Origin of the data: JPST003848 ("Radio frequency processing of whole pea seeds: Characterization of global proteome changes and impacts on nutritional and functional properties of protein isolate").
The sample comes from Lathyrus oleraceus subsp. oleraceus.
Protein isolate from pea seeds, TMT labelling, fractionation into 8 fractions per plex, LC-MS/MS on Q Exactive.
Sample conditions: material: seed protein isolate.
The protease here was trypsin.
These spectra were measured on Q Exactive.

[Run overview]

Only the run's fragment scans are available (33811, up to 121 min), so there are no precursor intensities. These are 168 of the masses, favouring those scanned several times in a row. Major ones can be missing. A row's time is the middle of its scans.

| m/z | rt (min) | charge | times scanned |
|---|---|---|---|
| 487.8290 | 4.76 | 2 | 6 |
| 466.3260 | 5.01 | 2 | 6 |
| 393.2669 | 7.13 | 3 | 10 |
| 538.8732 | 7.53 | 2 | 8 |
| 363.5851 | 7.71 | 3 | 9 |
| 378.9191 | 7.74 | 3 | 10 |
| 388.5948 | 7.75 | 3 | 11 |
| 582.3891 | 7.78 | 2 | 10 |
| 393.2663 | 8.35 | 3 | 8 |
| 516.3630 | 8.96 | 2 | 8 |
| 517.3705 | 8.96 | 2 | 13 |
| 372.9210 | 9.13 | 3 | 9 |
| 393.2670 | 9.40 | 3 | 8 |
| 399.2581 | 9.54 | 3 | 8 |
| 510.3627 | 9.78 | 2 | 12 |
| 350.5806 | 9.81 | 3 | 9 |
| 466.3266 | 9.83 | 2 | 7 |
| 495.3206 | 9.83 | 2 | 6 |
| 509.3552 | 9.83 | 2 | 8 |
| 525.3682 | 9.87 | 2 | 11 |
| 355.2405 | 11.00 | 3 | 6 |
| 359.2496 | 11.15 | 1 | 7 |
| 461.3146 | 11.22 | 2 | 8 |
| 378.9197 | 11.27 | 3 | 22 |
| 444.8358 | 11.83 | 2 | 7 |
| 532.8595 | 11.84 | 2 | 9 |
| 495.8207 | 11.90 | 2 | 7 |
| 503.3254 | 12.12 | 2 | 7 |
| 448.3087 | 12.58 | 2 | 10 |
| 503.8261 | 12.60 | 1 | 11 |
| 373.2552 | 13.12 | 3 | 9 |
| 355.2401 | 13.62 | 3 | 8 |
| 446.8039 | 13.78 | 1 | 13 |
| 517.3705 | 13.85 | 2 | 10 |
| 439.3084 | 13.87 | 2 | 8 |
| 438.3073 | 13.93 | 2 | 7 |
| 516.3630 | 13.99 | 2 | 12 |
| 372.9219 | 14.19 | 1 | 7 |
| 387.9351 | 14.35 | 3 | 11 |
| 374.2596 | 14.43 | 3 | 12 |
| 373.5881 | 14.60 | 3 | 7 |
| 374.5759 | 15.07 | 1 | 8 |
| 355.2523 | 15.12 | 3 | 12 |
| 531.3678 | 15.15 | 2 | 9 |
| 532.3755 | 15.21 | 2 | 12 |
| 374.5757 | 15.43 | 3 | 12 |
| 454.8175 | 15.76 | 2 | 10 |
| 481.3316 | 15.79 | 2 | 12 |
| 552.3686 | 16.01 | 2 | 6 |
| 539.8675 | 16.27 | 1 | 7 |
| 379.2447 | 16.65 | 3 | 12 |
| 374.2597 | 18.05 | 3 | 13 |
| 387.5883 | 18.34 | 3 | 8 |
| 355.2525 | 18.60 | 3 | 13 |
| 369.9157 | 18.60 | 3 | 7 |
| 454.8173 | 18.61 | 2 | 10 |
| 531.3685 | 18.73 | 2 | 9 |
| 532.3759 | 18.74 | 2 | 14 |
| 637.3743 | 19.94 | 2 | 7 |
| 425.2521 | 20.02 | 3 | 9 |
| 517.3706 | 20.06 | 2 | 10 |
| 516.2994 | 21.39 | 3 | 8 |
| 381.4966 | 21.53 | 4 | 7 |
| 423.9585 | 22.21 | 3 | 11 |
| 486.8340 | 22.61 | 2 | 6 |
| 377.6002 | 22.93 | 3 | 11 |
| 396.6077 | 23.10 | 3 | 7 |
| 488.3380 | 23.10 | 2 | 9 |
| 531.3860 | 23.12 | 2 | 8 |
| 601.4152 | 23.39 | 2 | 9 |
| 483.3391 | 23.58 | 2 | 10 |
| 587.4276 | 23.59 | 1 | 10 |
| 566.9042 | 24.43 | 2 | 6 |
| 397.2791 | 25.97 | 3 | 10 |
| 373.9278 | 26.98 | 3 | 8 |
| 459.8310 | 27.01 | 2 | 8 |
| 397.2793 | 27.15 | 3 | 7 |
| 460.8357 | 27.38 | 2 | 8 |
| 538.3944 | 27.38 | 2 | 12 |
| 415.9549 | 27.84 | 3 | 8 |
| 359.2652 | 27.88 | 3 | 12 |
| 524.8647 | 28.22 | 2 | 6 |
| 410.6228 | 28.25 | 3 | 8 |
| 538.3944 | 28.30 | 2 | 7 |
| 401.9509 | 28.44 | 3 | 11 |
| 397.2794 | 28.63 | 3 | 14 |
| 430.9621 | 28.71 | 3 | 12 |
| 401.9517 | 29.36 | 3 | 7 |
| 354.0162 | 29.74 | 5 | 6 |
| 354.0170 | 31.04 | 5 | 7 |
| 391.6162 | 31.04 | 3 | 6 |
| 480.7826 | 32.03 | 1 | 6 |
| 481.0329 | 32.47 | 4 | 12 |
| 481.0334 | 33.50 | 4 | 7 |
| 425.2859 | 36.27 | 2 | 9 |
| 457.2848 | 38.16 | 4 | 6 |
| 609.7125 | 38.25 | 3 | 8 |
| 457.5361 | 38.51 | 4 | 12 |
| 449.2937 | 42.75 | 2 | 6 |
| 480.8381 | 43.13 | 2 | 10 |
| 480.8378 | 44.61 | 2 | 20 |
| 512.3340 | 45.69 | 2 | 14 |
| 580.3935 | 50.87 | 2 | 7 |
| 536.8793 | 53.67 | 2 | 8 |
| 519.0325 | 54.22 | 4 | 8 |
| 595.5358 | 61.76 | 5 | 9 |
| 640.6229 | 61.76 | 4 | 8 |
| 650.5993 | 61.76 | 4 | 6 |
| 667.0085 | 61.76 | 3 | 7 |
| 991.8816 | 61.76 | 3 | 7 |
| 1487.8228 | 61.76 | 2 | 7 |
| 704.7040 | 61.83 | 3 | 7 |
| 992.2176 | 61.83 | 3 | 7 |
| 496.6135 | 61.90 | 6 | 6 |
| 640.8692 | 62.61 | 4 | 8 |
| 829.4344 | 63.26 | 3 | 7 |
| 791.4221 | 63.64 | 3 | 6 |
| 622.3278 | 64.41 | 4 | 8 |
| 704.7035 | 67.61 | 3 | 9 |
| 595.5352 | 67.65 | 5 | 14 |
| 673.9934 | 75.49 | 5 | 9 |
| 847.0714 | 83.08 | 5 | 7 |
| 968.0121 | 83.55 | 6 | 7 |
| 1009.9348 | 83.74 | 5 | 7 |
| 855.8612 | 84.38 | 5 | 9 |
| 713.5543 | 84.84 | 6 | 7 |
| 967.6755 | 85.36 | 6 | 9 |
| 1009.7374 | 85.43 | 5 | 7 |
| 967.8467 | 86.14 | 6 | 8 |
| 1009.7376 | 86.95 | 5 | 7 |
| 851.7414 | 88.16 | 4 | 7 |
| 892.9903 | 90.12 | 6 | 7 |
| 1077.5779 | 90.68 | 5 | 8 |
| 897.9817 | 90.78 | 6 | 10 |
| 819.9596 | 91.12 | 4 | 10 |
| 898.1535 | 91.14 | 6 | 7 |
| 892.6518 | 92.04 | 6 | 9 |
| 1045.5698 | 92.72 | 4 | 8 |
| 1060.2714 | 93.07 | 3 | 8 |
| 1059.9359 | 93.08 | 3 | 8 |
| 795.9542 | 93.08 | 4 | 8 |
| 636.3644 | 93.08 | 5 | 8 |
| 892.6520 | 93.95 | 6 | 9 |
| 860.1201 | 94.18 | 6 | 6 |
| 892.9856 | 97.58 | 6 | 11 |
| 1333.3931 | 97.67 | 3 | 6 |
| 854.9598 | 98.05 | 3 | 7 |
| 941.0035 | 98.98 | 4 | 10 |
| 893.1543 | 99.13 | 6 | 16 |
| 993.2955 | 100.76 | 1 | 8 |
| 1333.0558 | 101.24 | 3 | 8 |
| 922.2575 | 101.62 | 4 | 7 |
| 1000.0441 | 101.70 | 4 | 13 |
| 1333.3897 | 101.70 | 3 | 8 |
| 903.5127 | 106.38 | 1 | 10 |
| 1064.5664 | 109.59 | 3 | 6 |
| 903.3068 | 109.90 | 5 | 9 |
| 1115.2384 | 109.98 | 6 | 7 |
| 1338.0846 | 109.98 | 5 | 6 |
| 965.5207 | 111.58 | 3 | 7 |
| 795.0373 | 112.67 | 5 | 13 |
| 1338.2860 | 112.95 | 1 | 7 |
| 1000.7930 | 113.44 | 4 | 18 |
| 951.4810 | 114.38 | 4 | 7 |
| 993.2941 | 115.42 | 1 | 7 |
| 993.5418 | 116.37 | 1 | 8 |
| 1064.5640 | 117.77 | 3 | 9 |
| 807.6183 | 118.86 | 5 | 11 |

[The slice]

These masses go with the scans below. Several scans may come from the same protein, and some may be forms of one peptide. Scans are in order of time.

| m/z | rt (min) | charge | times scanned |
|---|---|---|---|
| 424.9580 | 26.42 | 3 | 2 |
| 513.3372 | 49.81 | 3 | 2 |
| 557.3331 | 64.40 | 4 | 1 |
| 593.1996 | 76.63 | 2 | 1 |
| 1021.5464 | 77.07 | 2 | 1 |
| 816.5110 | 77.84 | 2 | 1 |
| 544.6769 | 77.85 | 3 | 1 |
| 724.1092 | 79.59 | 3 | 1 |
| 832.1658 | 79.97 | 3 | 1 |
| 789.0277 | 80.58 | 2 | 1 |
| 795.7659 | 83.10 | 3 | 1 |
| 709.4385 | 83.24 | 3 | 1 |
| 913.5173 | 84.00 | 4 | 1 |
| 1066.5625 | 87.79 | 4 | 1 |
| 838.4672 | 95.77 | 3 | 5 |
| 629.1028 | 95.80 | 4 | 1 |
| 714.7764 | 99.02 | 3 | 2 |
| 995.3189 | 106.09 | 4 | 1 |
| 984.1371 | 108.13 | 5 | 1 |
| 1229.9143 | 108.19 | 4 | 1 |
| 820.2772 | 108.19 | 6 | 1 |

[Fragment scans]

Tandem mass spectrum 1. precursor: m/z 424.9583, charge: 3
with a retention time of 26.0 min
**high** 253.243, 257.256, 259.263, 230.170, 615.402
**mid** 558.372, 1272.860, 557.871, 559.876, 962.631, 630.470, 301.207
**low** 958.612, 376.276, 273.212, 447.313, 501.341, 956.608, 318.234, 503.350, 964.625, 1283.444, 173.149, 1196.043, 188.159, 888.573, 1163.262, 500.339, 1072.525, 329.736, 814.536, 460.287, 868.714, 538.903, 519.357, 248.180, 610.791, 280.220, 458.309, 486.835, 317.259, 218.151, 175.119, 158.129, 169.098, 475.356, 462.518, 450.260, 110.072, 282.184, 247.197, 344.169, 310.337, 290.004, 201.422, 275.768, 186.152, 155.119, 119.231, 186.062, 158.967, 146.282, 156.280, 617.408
Proposed peptides: no peptide assigned

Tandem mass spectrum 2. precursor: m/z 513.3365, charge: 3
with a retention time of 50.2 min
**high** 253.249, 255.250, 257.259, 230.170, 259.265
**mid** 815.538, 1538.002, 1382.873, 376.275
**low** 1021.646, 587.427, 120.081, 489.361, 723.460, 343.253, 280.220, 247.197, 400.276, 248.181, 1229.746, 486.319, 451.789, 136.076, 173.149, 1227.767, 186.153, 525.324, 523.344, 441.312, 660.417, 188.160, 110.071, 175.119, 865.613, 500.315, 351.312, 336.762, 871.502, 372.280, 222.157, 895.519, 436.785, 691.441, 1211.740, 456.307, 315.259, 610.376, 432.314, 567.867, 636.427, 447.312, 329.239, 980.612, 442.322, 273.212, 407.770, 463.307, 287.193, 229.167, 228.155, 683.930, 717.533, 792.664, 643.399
Proposed peptides:
* (tmt)-K(tmt)IDSFLK(tmt) [90%]
Labelled peaks:
120.081,immonium F
230.170,cleaved tag
376.275,y1
451.789,b4 2+
489.361,y2
525.324,b5 2+
587.427,b1
636.427,y3
723.460,y4
815.538,b3

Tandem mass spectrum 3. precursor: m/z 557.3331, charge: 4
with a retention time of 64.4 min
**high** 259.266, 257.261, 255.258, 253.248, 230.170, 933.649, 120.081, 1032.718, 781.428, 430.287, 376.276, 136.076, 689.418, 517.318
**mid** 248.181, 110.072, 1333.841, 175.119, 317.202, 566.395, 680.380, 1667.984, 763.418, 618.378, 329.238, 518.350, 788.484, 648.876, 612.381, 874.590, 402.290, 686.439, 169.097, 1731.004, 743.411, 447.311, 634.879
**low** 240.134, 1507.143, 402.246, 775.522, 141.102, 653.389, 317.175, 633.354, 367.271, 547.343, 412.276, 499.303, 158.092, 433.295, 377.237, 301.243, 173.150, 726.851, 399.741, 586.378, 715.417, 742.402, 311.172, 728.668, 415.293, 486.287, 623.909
Proposed peptides:
* (tmt)-FAVAAVAAPAAASAAAPAAAK(tmt) [99%]
Labelled peaks:
120.081,immonium F
230.170,cleaved tag
376.276,y1
377.237,b1
430.287,y2-NH3
447.311,y2
518.350,y3
547.343,b3
618.378,b4
648.876,y13 2+
686.439,y5
689.418,b5
788.484,b6

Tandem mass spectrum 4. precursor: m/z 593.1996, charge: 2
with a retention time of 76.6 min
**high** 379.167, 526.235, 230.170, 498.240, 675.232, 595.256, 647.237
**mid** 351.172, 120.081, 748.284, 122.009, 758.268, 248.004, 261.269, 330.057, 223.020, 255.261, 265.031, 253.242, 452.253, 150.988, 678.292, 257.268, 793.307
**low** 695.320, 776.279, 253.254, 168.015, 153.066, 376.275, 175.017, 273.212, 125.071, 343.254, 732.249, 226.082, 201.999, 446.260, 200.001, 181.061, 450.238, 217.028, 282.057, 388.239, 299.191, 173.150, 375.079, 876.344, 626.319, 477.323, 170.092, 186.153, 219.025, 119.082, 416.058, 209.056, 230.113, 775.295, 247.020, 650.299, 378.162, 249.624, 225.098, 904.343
Proposed peptides:
* [+229.1629]-C[+45.9877]FC[+45.9877]TQNC[+45.9877] [90%]
Labelled peaks:
120.081,immonium F
168.015,y1
230.113,int(TQ)
230.170,cleaved tag
265.031,y2-NH3
282.057,y2
351.172,a1
379.167,b1
498.240,a2
526.235,b2
647.237,a3
675.232,b3
748.284,a4
758.268,b4-H2O
776.279,b4
876.344,a5
904.343,b5

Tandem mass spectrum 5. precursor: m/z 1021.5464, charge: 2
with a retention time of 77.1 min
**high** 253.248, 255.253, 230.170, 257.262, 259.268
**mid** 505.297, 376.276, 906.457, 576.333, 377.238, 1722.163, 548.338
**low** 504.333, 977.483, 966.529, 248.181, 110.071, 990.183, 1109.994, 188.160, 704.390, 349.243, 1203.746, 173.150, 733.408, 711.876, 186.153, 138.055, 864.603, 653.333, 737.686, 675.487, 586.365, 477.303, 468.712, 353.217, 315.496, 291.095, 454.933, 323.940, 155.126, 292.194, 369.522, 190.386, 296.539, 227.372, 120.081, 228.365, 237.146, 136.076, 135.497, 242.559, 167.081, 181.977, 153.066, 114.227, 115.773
Proposed peptides:
* [+229.1629]-FQAQSDAVSLIC[+45.9877]GAK[+229.1629] [90%]
Labelled peaks:
120.081,immonium F
230.170,cleaved tag
349.243,a1
376.276,y1
377.238,b1
477.303,a2
504.333,y3
505.297,b2
548.338,a3
576.333,b3
653.333,y4
704.390,b4
906.457,b6
966.529,y7
977.483,b7

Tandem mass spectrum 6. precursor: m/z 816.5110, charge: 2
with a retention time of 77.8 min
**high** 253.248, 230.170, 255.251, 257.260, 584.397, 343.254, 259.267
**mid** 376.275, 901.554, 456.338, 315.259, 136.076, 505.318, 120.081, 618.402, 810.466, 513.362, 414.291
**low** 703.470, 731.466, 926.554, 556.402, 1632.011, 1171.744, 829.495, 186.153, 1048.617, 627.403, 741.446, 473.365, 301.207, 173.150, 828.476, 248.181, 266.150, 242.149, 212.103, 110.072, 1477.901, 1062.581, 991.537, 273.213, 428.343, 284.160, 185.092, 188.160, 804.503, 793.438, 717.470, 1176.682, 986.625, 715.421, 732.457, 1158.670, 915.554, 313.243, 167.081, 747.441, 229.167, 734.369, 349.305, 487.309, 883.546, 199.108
Proposed peptides:
* (tmt)-LLQFPSVLEK(tmt) [99%]
Labelled peaks:
120.081,immonium F
230.170,cleaved tag
266.150,int(PSV-H2O)
284.160,int(PSV)
315.259,a1
343.254,b1
376.275,y1
428.343,a2
456.338,b2
487.309,y2-H2O
505.318,y2
556.402,a3
584.397,b3
618.402,y3
703.470,a4
717.470,y4
731.466,b4
804.503,y5
883.546,y6-H2O
901.554,y6
915.554,b6
1048.617,y7
1158.670,y8-H2O
1176.682,y8
1632.011,precursor
Probably mixed in: (tmt)-AIVNNSYAYFFPPNIEK(tmt)/3 at m/z 815.78, with b2 414.291, b3 513.362, b4 627.403, b5 741.446, b6 828.476, y5 829.495, y6 926.554, b7 991.537, b8 1062.581

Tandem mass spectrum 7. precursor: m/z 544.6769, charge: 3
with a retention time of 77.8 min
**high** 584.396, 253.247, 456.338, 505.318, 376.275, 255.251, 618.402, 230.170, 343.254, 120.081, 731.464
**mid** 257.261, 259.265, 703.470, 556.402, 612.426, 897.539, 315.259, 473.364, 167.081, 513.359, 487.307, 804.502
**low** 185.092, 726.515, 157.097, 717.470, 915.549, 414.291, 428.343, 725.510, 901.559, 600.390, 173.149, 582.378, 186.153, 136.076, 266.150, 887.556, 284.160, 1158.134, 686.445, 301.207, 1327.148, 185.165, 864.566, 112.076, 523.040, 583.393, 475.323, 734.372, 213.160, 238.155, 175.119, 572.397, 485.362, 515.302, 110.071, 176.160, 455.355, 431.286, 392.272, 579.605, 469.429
The same neutral mass as scan 6, in a different charge state and at about the same time. Recurring here: that scan's b4, b6, y1, y2, y3, y4, y5 and y6.
Proposed peptides:
* (tmt)-LLQFPSVLEK(tmt) [99%]
Labelled peaks:
120.081,immonium F
157.097,int(PS-CO)
167.081,int(PS-H2O)
185.092,int(PS)
185.165,int(VL-CO)
213.160,int(VL)
230.170,cleaved tag
266.150,int(PSV-H2O)
284.160,int(PSV)
315.259,a1
343.254,b1
376.275,y1
428.343,a2
456.338,b2
487.307,y2-H2O
505.318,y2
556.402,a3
584.396,b3
600.390,y3-H2O
618.402,y3
703.470,a4
717.470,y4
731.464,b4
804.502,y5
887.556,a6
897.539,b6-H2O
901.559,y6
915.549,b6

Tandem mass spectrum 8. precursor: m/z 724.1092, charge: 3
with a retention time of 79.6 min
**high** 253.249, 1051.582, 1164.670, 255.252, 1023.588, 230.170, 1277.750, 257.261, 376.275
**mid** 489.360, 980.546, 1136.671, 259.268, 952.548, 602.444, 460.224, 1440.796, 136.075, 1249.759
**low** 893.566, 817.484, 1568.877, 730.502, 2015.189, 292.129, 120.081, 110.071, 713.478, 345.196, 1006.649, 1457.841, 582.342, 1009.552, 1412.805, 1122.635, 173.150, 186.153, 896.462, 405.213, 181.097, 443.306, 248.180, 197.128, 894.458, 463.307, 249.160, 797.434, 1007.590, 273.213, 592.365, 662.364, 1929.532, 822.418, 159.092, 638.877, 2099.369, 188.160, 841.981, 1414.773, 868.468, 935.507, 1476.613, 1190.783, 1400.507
Proposed peptides:
* (tmt)-DDK(tmt)YALLYQLLK(tmt) [99%]
Labelled peaks:
136.075,immonium Y
230.170,cleaved tag
292.129,int(YQ)
345.196,b1
376.275,y1
405.213,int(LYQ)
460.224,b2
489.360,y2
592.365,int(K(tmt)YA)
602.444,y3
713.478,y4-NH3
730.502,y4
817.484,b3
893.566,y5
952.548,a4
980.546,b4
1006.649,y6
1023.588,a5
1051.582,b5
1136.671,a6
1164.670,b6
1249.759,a7
1277.750,b7
1568.877,b9

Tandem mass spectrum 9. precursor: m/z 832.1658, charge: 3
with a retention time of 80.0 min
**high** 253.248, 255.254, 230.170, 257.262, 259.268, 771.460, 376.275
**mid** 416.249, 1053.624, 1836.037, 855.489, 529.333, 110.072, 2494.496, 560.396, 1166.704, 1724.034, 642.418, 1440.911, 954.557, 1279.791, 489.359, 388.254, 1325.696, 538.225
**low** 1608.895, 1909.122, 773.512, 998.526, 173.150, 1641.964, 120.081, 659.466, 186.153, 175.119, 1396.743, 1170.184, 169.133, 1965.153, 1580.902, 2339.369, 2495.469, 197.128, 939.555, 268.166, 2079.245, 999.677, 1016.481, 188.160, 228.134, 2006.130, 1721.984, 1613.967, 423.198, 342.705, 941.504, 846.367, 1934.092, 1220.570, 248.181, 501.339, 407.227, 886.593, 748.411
Proposed peptides:
* (tmt)-WILEPADRDAVLINVAIK(tmt) [99%]
Labelled peaks:
230.170,cleaved tag
376.275,y1
388.254,a1
416.249,b1
489.359,y2
501.339,a2
529.333,b2
560.396,y3
642.418,b3
659.466,y4
748.411,b11 2+
771.460,b4
773.512,y5
886.593,y6
939.555,b6
999.677,y7
1325.696,b9
1396.743,b10
1440.911,y11
1580.902,a12
1608.895,b12
1721.984,b13
1724.034,y14
1836.037,b14
2006.130,b16
2079.245,y17
2494.496,precursor

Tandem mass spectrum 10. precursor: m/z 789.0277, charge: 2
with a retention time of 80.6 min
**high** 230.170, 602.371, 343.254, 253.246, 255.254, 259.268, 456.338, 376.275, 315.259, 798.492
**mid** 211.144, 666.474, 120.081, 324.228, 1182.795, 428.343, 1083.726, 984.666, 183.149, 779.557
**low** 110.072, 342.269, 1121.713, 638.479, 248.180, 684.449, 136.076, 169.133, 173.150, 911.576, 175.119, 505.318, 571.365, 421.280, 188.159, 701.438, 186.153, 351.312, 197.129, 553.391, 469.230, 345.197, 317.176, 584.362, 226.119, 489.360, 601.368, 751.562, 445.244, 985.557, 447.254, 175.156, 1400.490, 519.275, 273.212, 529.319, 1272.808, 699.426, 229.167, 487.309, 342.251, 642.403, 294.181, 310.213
Proposed peptides:
* (tmt)-IIPLLPVPEK(tmt) [99%]
Labelled peaks:
169.133,int(PV-CO)
183.149,int(IP-CO)
197.129,int(PV)
211.144,int(IP)
230.170,cleaved tag
294.181,int(PVP)
310.213,int(LPV)
315.259,a1
324.228,int(IPL)
343.254,b1
376.275,y1
421.280,int(PLLP)
428.343,a2
456.338,b2
487.309,y2-H2O
505.318,y2
553.391,b3
584.362,y3-H2O
602.371,y3
638.479,a4
666.474,b4
701.438,y4
751.562,a5
779.557,b5
798.492,y5
911.576,y6
1121.713,y8
Probably mixed in: (tmt)-EIGLGATNIGSFINGQWK(tmt)/3 at m/z 788.44, with b3 529.319, b4 642.403, b5 699.426, b8 985.557

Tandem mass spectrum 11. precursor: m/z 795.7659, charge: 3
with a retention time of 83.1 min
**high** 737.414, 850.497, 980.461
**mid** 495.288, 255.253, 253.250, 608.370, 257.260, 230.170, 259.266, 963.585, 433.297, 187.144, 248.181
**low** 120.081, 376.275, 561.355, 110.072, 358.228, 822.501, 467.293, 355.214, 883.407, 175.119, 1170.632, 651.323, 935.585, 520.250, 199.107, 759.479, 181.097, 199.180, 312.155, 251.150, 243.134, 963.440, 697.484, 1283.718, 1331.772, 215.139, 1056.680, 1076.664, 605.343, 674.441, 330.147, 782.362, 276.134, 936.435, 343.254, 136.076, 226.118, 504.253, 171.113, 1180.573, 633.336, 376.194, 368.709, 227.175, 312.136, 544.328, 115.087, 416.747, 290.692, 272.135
Proposed peptides:
* (tmt)-QHLELLLESIPTMFQSNR [99%]
Labelled peaks:
110.072,immonium H
120.081,immonium F
171.113,int(PT-CO)
175.119,y1
181.097,int(PT-H2O)
199.107,int(PT)
199.180,int(LL-CO)
215.139,int(LE-CO)
227.175,int(LL)
230.170,cleaved tag
243.134,int(LE)
251.150,int(HL)
272.135,y2-NH3
276.134,int(FQ)
312.136,int(PTM-H2O)
330.147,int(PTM)
358.228,b1
376.194,y3
416.747,b5-H2O 2+
467.293,a2
495.288,b2
504.253,y4
608.370,b3
651.323,y5
737.414,b4
782.362,y6
822.501,a5
850.497,b5
883.407,y7
935.585,a6
963.440,y8-NH3
963.585,b6
980.461,y8
1076.664,b7
1180.573,y10

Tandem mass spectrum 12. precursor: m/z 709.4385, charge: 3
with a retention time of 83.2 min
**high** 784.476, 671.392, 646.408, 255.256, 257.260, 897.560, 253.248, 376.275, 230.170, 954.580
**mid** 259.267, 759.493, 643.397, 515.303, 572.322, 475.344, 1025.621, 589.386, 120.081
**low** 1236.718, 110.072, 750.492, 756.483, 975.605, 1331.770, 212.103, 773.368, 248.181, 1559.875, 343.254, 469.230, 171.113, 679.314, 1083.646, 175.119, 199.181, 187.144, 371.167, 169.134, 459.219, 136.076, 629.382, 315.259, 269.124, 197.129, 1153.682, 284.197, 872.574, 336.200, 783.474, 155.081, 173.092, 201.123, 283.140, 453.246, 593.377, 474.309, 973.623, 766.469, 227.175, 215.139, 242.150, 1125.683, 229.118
Proposed peptides:
* (tmt)-IGDGVLIGAGATILGNVK(tmt) [99%]
Labelled peaks:
155.081,int(AT-H2O)
171.113,int(IG)
173.092,int(AT)
187.144,int(TI-CO)
197.129,int(TI-H2O)
199.181,int(LI-CO)
215.139,int(TI)
227.175,int(LI)
230.170,cleaved tag
242.150,int(IGA)
284.197,int(LIG)
315.259,a1
343.254,b1
376.275,y1
475.344,y2
515.303,b3
572.322,b4
589.386,y3
629.382,y4-NH3
643.397,a5
646.408,y4
671.392,b5
756.483,a6
759.493,y5
766.469,b6-H2O
784.476,b6
872.574,y6
897.560,b7
954.580,b8
973.623,y7
1025.621,b9
1125.683,a11
1153.682,b11
1236.718,b12-H2O

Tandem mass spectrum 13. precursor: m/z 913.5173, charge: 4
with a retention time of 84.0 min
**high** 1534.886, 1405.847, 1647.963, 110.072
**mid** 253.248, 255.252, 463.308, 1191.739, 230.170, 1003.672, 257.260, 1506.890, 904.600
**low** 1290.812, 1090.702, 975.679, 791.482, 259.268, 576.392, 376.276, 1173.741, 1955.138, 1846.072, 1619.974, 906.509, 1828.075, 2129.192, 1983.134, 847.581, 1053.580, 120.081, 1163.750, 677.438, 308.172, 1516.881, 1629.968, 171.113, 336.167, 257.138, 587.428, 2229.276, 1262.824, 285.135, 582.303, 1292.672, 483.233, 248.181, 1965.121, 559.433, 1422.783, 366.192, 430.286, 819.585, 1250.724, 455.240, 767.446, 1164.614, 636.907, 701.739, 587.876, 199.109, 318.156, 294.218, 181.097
Proposed peptides:
* (tmt)-K(tmt)LFGVSTVDEIPTHFVLQQFDNTLSK(tmt) [99%]
Labelled peaks:
110.072,immonium H
120.081,immonium F
171.113,int(PT-CO)
181.097,int(PT-H2O)
199.109,int(PT)
230.170,cleaved tag
257.138,int(HF-CO)
285.135,int(HF)
294.218,b1 2+
318.156,int(PTH-H2O)
336.167,int(PTH)
376.276,y1
463.308,y2
483.233,int(PTHF)
559.433,a1
576.392,y3
582.303,int(PTHFV)
587.428,b1
636.907,b8-H2O 2+
677.438,y4
791.482,y5
819.585,a3
847.581,b3
904.600,b4
906.509,y6
975.679,a5
1003.672,b5
1053.580,y7
1090.702,b6
1163.750,a7
1164.614,y8-NH3
1173.741,b7-H2O
1191.739,b7
1262.824,a8
1290.812,b8
1292.672,y9-NH3
1405.847,b9
1422.783,y10
1506.890,a10
1516.881,b10-H2O
1534.886,b10
1619.974,a11
1629.968,b11-H2O
1647.963,b11
1828.075,b13-H2O
1846.072,b13
1955.138,a14
1965.121,b14-H2O
1983.134,b14
2229.276,b16

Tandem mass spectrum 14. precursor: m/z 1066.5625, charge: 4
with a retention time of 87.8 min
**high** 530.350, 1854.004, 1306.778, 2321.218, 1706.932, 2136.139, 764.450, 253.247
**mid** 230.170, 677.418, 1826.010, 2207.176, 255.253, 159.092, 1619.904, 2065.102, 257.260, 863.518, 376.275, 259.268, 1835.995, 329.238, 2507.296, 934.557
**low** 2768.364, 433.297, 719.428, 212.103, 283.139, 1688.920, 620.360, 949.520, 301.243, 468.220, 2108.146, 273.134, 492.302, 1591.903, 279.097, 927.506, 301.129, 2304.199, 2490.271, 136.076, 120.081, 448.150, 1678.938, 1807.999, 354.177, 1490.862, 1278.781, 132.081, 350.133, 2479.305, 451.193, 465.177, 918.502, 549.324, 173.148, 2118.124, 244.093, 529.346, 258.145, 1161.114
Proposed peptides:
* (tmt)-RLAMPN(deam)TRIMITQPPGGASGQAIDVDIQATEVMHGK(tmt) [40%]
* (tmt)-RLAMPNTRIMITQ(deam)PPGGASGQAIDVDIQATEVMHGK(tmt) [5%]
* something else [55%]
The fragments leave the site open.
Labelled peaks (top candidate):
212.103,int(PGG)
230.170,cleaved tag
283.139,int(PGGA)
376.275,y1
433.297,y2
764.450,b11 2+
918.502,b14-H2O 2+
927.506,b14 2+
1835.995,b14-H2O
1854.004,b14
2065.102,b17
2118.124,b18-H2O
2136.139,b18
2479.305,b22
2490.271,y23-NH3
2507.296,y23

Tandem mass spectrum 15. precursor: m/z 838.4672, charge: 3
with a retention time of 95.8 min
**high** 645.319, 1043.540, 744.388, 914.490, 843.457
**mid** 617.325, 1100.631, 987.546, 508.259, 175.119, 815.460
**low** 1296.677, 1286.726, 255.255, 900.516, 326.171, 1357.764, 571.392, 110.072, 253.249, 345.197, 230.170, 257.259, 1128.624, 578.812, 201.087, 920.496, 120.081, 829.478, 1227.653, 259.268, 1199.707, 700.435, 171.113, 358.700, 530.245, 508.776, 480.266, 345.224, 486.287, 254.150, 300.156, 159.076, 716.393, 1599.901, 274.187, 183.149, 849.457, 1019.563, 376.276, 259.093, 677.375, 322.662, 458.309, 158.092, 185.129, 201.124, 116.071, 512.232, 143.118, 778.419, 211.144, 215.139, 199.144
Proposed peptides:
* (tmt)-DYHVVAEIASVLSAEELLAVR [99%]
Labelled peaks:
110.072,immonium H
143.118,int(VA-CO)
158.092,y1-NH3
159.076,int(AS)
171.113,int(VA)
175.119,y1
185.129,int(IA)
199.144,int(VV)
201.087,int(AE)
201.124,int(LS)
230.170,cleaved tag
259.093,int(EE)
274.187,y2
300.156,int(VAE)
345.197,b1
345.224,y3
458.309,y4
480.266,a2
508.259,b2
571.392,y5
578.812,b8 2+
617.325,a3
645.319,b3
700.435,y6
716.393,a4
744.388,b4
815.460,a5
829.478,y7
843.457,b5
900.516,y8
914.490,b6
987.546,y9
1043.540,b7
1100.631,y10
1199.707,y11
1227.653,b9
1286.726,y12
1296.677,b10-H2O
1357.764,y13
1599.901,y15

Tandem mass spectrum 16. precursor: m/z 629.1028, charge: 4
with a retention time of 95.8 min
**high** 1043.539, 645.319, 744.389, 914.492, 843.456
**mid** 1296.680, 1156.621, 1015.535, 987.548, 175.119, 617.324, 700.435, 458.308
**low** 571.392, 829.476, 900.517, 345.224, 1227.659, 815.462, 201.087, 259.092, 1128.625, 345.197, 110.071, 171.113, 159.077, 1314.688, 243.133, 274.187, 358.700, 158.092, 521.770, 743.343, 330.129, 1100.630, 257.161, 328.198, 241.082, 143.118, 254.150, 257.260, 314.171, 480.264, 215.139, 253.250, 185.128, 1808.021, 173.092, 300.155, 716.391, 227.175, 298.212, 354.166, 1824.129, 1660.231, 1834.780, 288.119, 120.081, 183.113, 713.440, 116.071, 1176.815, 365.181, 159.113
Same neutral mass as scan 15, at another charge and at about the same time. Recurring here: that scan's y3, y4, y5, y6, y7, y8, y9 and y10.
Proposed peptides:
* (tmt)-DYHVVAEIASVLSAEELLAVR [99%]
Labelled peaks:
110.071,immonium H
143.118,int(VA-CO)
158.092,y1-NH3
159.077,int(AS)
171.113,int(VA)
173.092,int(AE-CO)
175.119,y1
185.128,int(IA)
201.087,int(AE)
215.139,int(EI-CO)
227.175,int(LL)
241.082,int(EE-H2O)
243.133,int(EI)
257.161,y2-NH3
259.092,int(EE)
274.187,y2
288.119,int(SAE)
298.212,int(LLA)
300.155,int(VAE)
314.171,int(AEI)
328.198,y3-NH3
330.129,int(AEE)
345.197,b1
345.224,y3
458.308,y4
480.264,a2
571.392,y5
617.324,a3
645.319,b3
700.435,y6
716.391,a4
744.389,b4
815.462,a5
829.476,y7
843.456,b5
900.517,y8
914.492,b6
987.548,y9
1015.535,a7
1043.539,b7
1100.630,y10
1128.625,a8
1156.621,b8
1227.659,b9
1296.680,b10-H2O
1314.688,b10

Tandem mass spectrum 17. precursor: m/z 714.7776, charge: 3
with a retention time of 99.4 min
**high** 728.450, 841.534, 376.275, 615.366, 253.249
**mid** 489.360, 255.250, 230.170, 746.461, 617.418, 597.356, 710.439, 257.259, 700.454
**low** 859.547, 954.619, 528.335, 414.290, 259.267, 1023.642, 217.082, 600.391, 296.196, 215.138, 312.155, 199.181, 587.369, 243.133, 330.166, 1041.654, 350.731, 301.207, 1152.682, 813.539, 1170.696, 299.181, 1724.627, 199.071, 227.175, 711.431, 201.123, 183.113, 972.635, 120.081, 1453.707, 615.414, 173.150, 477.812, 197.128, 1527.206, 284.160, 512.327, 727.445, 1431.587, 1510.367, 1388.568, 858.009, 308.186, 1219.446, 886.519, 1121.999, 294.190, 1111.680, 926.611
Proposed peptides:
* (tmt)-AINSLLLSELLEQLK(tmt) [99%]
Labelled peaks:
183.113,int(SL-H2O)
199.071,int(SE-H2O)
199.181,int(LL-CO)
201.123,int(SL)
215.138,int(EL-CO)
217.082,int(SE)
227.175,int(LL)
230.170,cleaved tag
243.133,int(EL)
301.207,b1
312.155,int(LSE-H2O)
330.166,int(LSE)
376.275,y1
414.290,b2
477.812,y6-H2O 2+
489.360,y2
528.335,b3
587.369,a4
597.356,b4-H2O
600.391,y3-NH3
615.366,b4
617.418,y3
700.454,a5
710.439,b5-H2O
728.450,b5
746.461,y4
813.539,a6
841.534,b6
859.547,y5
954.619,b7
972.635,y6
1023.642,b8-H2O
1041.654,b8
1152.682,b9-H2O
1170.696,b9

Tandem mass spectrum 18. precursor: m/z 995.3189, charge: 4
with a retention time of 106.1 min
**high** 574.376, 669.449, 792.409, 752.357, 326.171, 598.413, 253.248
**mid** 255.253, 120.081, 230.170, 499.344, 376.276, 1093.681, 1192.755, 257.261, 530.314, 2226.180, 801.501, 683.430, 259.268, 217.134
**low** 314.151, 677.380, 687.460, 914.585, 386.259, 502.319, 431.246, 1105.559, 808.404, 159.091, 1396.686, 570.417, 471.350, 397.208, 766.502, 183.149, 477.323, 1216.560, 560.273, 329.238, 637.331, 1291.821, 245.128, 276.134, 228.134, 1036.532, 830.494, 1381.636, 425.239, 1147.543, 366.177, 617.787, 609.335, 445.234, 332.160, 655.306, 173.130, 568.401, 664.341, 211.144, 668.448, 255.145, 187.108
Proposed peptides:
* (tmt)-VGLVAPIDVVVPPGNTGLDPSQTSFFQVLNIPTK(tmt) [90%]
Labelled peaks:
120.081,immonium F
183.149,int(PI-CO)
211.144,int(PI)
228.134,int(QV)
230.170,cleaved tag
276.134,int(FQ)
326.171,int(PID)
329.238,b1
366.177,int(PPGN)
376.276,y1
386.259,b2
397.208,int(APID)
425.239,int(PIDV)
471.350,a3
477.323,y2
499.344,b3
570.417,a4
574.376,y3
598.413,b4
669.449,b5
687.460,y4
766.502,b6
801.501,y5
914.585,y6
1093.681,b9
1192.755,b10
1291.821,b11
Probably mixed in: (tmt)-SNVFDPFSLDVWDPLK(tmt)DFPFSNSSLSASFPR/4 at m/z 995.01, with b2 431.246, b3 530.314, y6 664.341, b4 677.380, b5 792.409, b7 1036.532, y13 1396.686, y18 2226.180

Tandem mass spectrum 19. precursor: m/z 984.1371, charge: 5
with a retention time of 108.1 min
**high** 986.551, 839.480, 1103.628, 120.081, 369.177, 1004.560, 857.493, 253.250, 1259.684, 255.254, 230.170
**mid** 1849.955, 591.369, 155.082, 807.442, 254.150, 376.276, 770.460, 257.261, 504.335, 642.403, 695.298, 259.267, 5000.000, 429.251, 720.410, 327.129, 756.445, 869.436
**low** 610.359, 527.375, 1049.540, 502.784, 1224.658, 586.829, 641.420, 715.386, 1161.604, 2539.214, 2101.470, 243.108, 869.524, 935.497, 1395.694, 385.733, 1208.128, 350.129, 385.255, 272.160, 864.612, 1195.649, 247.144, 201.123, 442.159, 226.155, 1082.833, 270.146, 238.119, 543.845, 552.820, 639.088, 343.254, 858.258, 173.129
Proposed peptides:
* (tmt)-LLADQSFVSSILASLPGVDPNDPSVK(tmt)DLLASMQNQSESQK(tmt) [90%]
Labelled peaks:
120.081,immonium F
155.082,int(PG)
173.129,int(SI-CO)
201.123,int(SI)
230.170,cleaved tag
243.108,int(QN)
247.144,int(FV)
254.150,int(PGV)
272.160,int(LAS)
327.129,int(DPN)
343.254,b1
369.177,int(PGVD)
376.276,y1
442.159,int(DPND)
504.335,y2
527.375,b3
591.369,y3
641.420,int(PSVK(tmt))
642.403,b4
720.410,y4
756.445,int(PSVK(tmt)D)
770.460,b5
807.442,y5
839.480,b6-H2O
857.493,b6
869.524,int(PSVK(tmt)DL)
935.497,y6
986.551,b7-H2O
1004.560,b7
1049.540,y7
1103.628,b8
1224.658,y18 2+
1259.684,b10-H2O

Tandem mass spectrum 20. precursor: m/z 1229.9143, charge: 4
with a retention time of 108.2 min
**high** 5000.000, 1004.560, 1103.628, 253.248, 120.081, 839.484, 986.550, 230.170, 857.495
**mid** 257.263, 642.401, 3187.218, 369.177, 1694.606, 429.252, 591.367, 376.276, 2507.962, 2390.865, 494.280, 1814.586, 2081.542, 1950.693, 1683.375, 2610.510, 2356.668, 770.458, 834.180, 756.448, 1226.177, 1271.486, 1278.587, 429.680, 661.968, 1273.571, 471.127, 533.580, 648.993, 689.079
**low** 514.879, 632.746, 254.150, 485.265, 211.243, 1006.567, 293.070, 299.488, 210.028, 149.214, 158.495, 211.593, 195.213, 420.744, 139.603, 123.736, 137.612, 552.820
The same neutral mass as scan 19, at another charge and at about the same time. Recurring here: scan 19's b4, b5, b6, b7, b8, y1 and y3.
Proposed peptides:
* (tmt)-LLADQSFVSSILASLPGVDPNDPSVK(tmt)DLLASMQNQSESQK(tmt) [60%]
* something else [40%]
Labelled peaks:
120.081,immonium F
230.170,cleaved tag
254.150,int(PGV)
369.177,int(PGVD)
376.276,y1
591.367,y3
642.401,b4
756.448,int(PSVK(tmt)D)
770.458,b5
839.484,b6-H2O
857.495,b6
986.550,b7-H2O
1004.560,b7
1103.628,b8

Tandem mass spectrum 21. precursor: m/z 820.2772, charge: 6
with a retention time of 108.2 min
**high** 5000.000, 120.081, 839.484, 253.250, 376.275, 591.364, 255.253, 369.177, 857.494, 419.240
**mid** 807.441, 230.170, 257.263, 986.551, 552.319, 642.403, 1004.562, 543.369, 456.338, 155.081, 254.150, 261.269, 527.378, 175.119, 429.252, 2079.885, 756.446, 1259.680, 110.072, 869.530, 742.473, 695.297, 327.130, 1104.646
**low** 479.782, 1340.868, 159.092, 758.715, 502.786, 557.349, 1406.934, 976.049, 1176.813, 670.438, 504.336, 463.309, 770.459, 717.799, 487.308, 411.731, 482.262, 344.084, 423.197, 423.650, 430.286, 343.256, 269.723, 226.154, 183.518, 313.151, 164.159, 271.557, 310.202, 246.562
Same neutral mass as scan 19, in a different charge state and at about the same time. Recurring here: scan 19's b4, b5, b6, b7, y1, y2, y3 and y5.
Proposed peptides:
* (tmt)-LLADQSFVSSILASLPGVDPNDPSVK(tmt)DLLASMQNQSESQK(tmt) [90%]
Labelled peaks:
120.081,immonium F
230.170,cleaved tag
254.150,int(PGV)
327.130,int(DPN)
343.256,b1
369.177,int(PGVD)
376.275,y1
456.338,b2
487.308,y2-NH3
504.336,y2
527.378,b3
591.364,y3
642.403,b4
756.446,int(PSVK(tmt)D)
770.459,b5
807.441,y5
839.484,b6-H2O
857.494,b6
869.530,int(PSVK(tmt)DL)
986.551,b7-H2O
1004.562,b7
1259.680,b10-H2O

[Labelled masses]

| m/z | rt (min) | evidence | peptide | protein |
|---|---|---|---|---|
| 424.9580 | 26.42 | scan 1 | unknown | - |
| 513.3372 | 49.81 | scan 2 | (tmt)-K(tmt)IDSFLK(tmt) | Eukaryotic translation initiation factor 3 subunit M (A0A9D5BFP1) |
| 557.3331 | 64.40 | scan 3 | (tmt)-FAVAAVAAPAAASAAAPAAAK(tmt) | a variant or close relative of 60S acidic ribosomal protein P0 (A0A9D4Y705) |
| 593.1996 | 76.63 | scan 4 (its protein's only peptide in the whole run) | [+229.1629]-C[+45.9877]FC[+45.9877]TQNC[+45.9877] | PI39 (or a close relative) (rests on one peptide) |
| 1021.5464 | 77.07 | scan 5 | [+229.1629]-FQAQSDAVSLIC[+45.9877]GAK[+229.1629] | 26S proteasome non-ATPase regulatory subunit 4 homolog (A0A9D5AU64) |
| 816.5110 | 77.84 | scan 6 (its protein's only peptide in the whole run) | (tmt)-LLQFPSVLEK(tmt) | ArsA/GET3 Anion-transporting ATPase-like domain-containing protein (A0A9D4XJF3) (rests on one peptide) |
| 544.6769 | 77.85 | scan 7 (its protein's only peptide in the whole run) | (tmt)-LLQFPSVLEK(tmt) | ArsA/GET3 Anion-transporting ATPase-like domain-containing protein (A0A9D4XJF3) (rests on one peptide) |
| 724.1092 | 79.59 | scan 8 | (tmt)-DDK(tmt)YALLYQLLK(tmt) | Eukaryotic translation initiation factor 3 subunit M (A0A9D5BFP1) |
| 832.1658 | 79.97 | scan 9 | (tmt)-WILEPADRDAVLINVAIK(tmt) | Annexin (A0A9D4WX61) |
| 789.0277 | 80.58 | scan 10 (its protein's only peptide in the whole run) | (tmt)-IIPLLPVPEK(tmt) | ATP-dependent Clp protease proteolytic subunit (A0A9D4YKP0) (rests on one peptide) |
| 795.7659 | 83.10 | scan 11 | (tmt)-QHLELLLESIPTMFQSNR | Protein transport protein Sec24-like At4g32640 (A0A9D4WF72) |
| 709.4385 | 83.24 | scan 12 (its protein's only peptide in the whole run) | (tmt)-IGDGVLIGAGATILGNVK(tmt) | serine O-acetyltransferase (A0A9D5AX68) (rests on one peptide) |
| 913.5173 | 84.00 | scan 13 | (tmt)-K(tmt)LFGVSTVDEIPTHFVLQQFDNTLSK(tmt) | Protein transport protein Sec24-like At4g32640 (A0A9D4WF72) |
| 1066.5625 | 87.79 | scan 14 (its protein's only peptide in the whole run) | (tmt)-RLAMPN(deam)TRIMITQPPGGASGQAIDVDIQATEVMHGK(tmt) (only a guess) | ATP-dependent Clp protease proteolytic subunit (A0A9D4YKP0), if the peptide is right (rests on one peptide) |
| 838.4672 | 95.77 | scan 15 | (tmt)-DYHVVAEIASVLSAEELLAVR | Annexin (A0A9D4WX61) |
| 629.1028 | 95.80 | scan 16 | (tmt)-DYHVVAEIASVLSAEELLAVR | Annexin (A0A9D4WX61) |
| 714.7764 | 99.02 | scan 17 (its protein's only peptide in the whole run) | (tmt)-AINSLLLSELLEQLK(tmt) | Auxin transport protein BIG (A0A9D4Y3L3) (rests on one peptide) |
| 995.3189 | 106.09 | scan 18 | (tmt)-VGLVAPIDVVVPPGNTGLDPSQTSFFQVLNIPTK(tmt) | 60S acidic ribosomal protein P0 (A0A9D4Y705) |
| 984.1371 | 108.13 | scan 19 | (tmt)-LLADQSFVSSILASLPGVDPNDPSVK(tmt)DLLASMQNQSESQK(tmt) | 26S proteasome non-ATPase regulatory subunit 4 homolog (A0A9D5AU64) |
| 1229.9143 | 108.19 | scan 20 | (tmt)-LLADQSFVSSILASLPGVDPNDPSVK(tmt)DLLASMQNQSESQK(tmt) (uncertain) | 26S proteasome non-ATPase regulatory subunit 4 homolog (A0A9D5AU64), if the peptide is right |
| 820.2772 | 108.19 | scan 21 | (tmt)-LLADQSFVSSILASLPGVDPNDPSVK(tmt)DLLASMQNQSESQK(tmt) | 26S proteasome non-ATPase regulatory subunit 4 homolog (A0A9D5AU64) |

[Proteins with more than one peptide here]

- Scans 2 and 8: 2 peptides of Eukaryotic translation initiation factor 3 subunit M (KIW84_011694, A0A9D5BFP1). These scans cover residues 161-167 and 253-264 of its 410 residues.
- Scans 3 and 18: 2 peptides of 60S acidic ribosomal protein P0 (KIW84_021144, A0A9D4Y705) or of its close relatives.
- Scans 5, 19 and 21: 2 peptides of 26S proteasome non-ATPase regulatory subunit 4 homolog (KIW84_043059, A0A9D5AU64). These scans cover residues 26-40 and 348-387 of its 400 residues. Scan 20 may belong here too.
- Scans 9, 15 and 16: 2 peptides of Annexin (KIW84_056064, A0A9D4WX61). These scans cover residues 79-96 and 101-121 of its 315 residues.
- Scans 11 and 13: 2 peptides of Protein transport protein Sec24-like At4g32640 (KIW84_066222, A0A9D4WF72). These scans cover residues 585-602 and 995-1020 of its 1084 residues.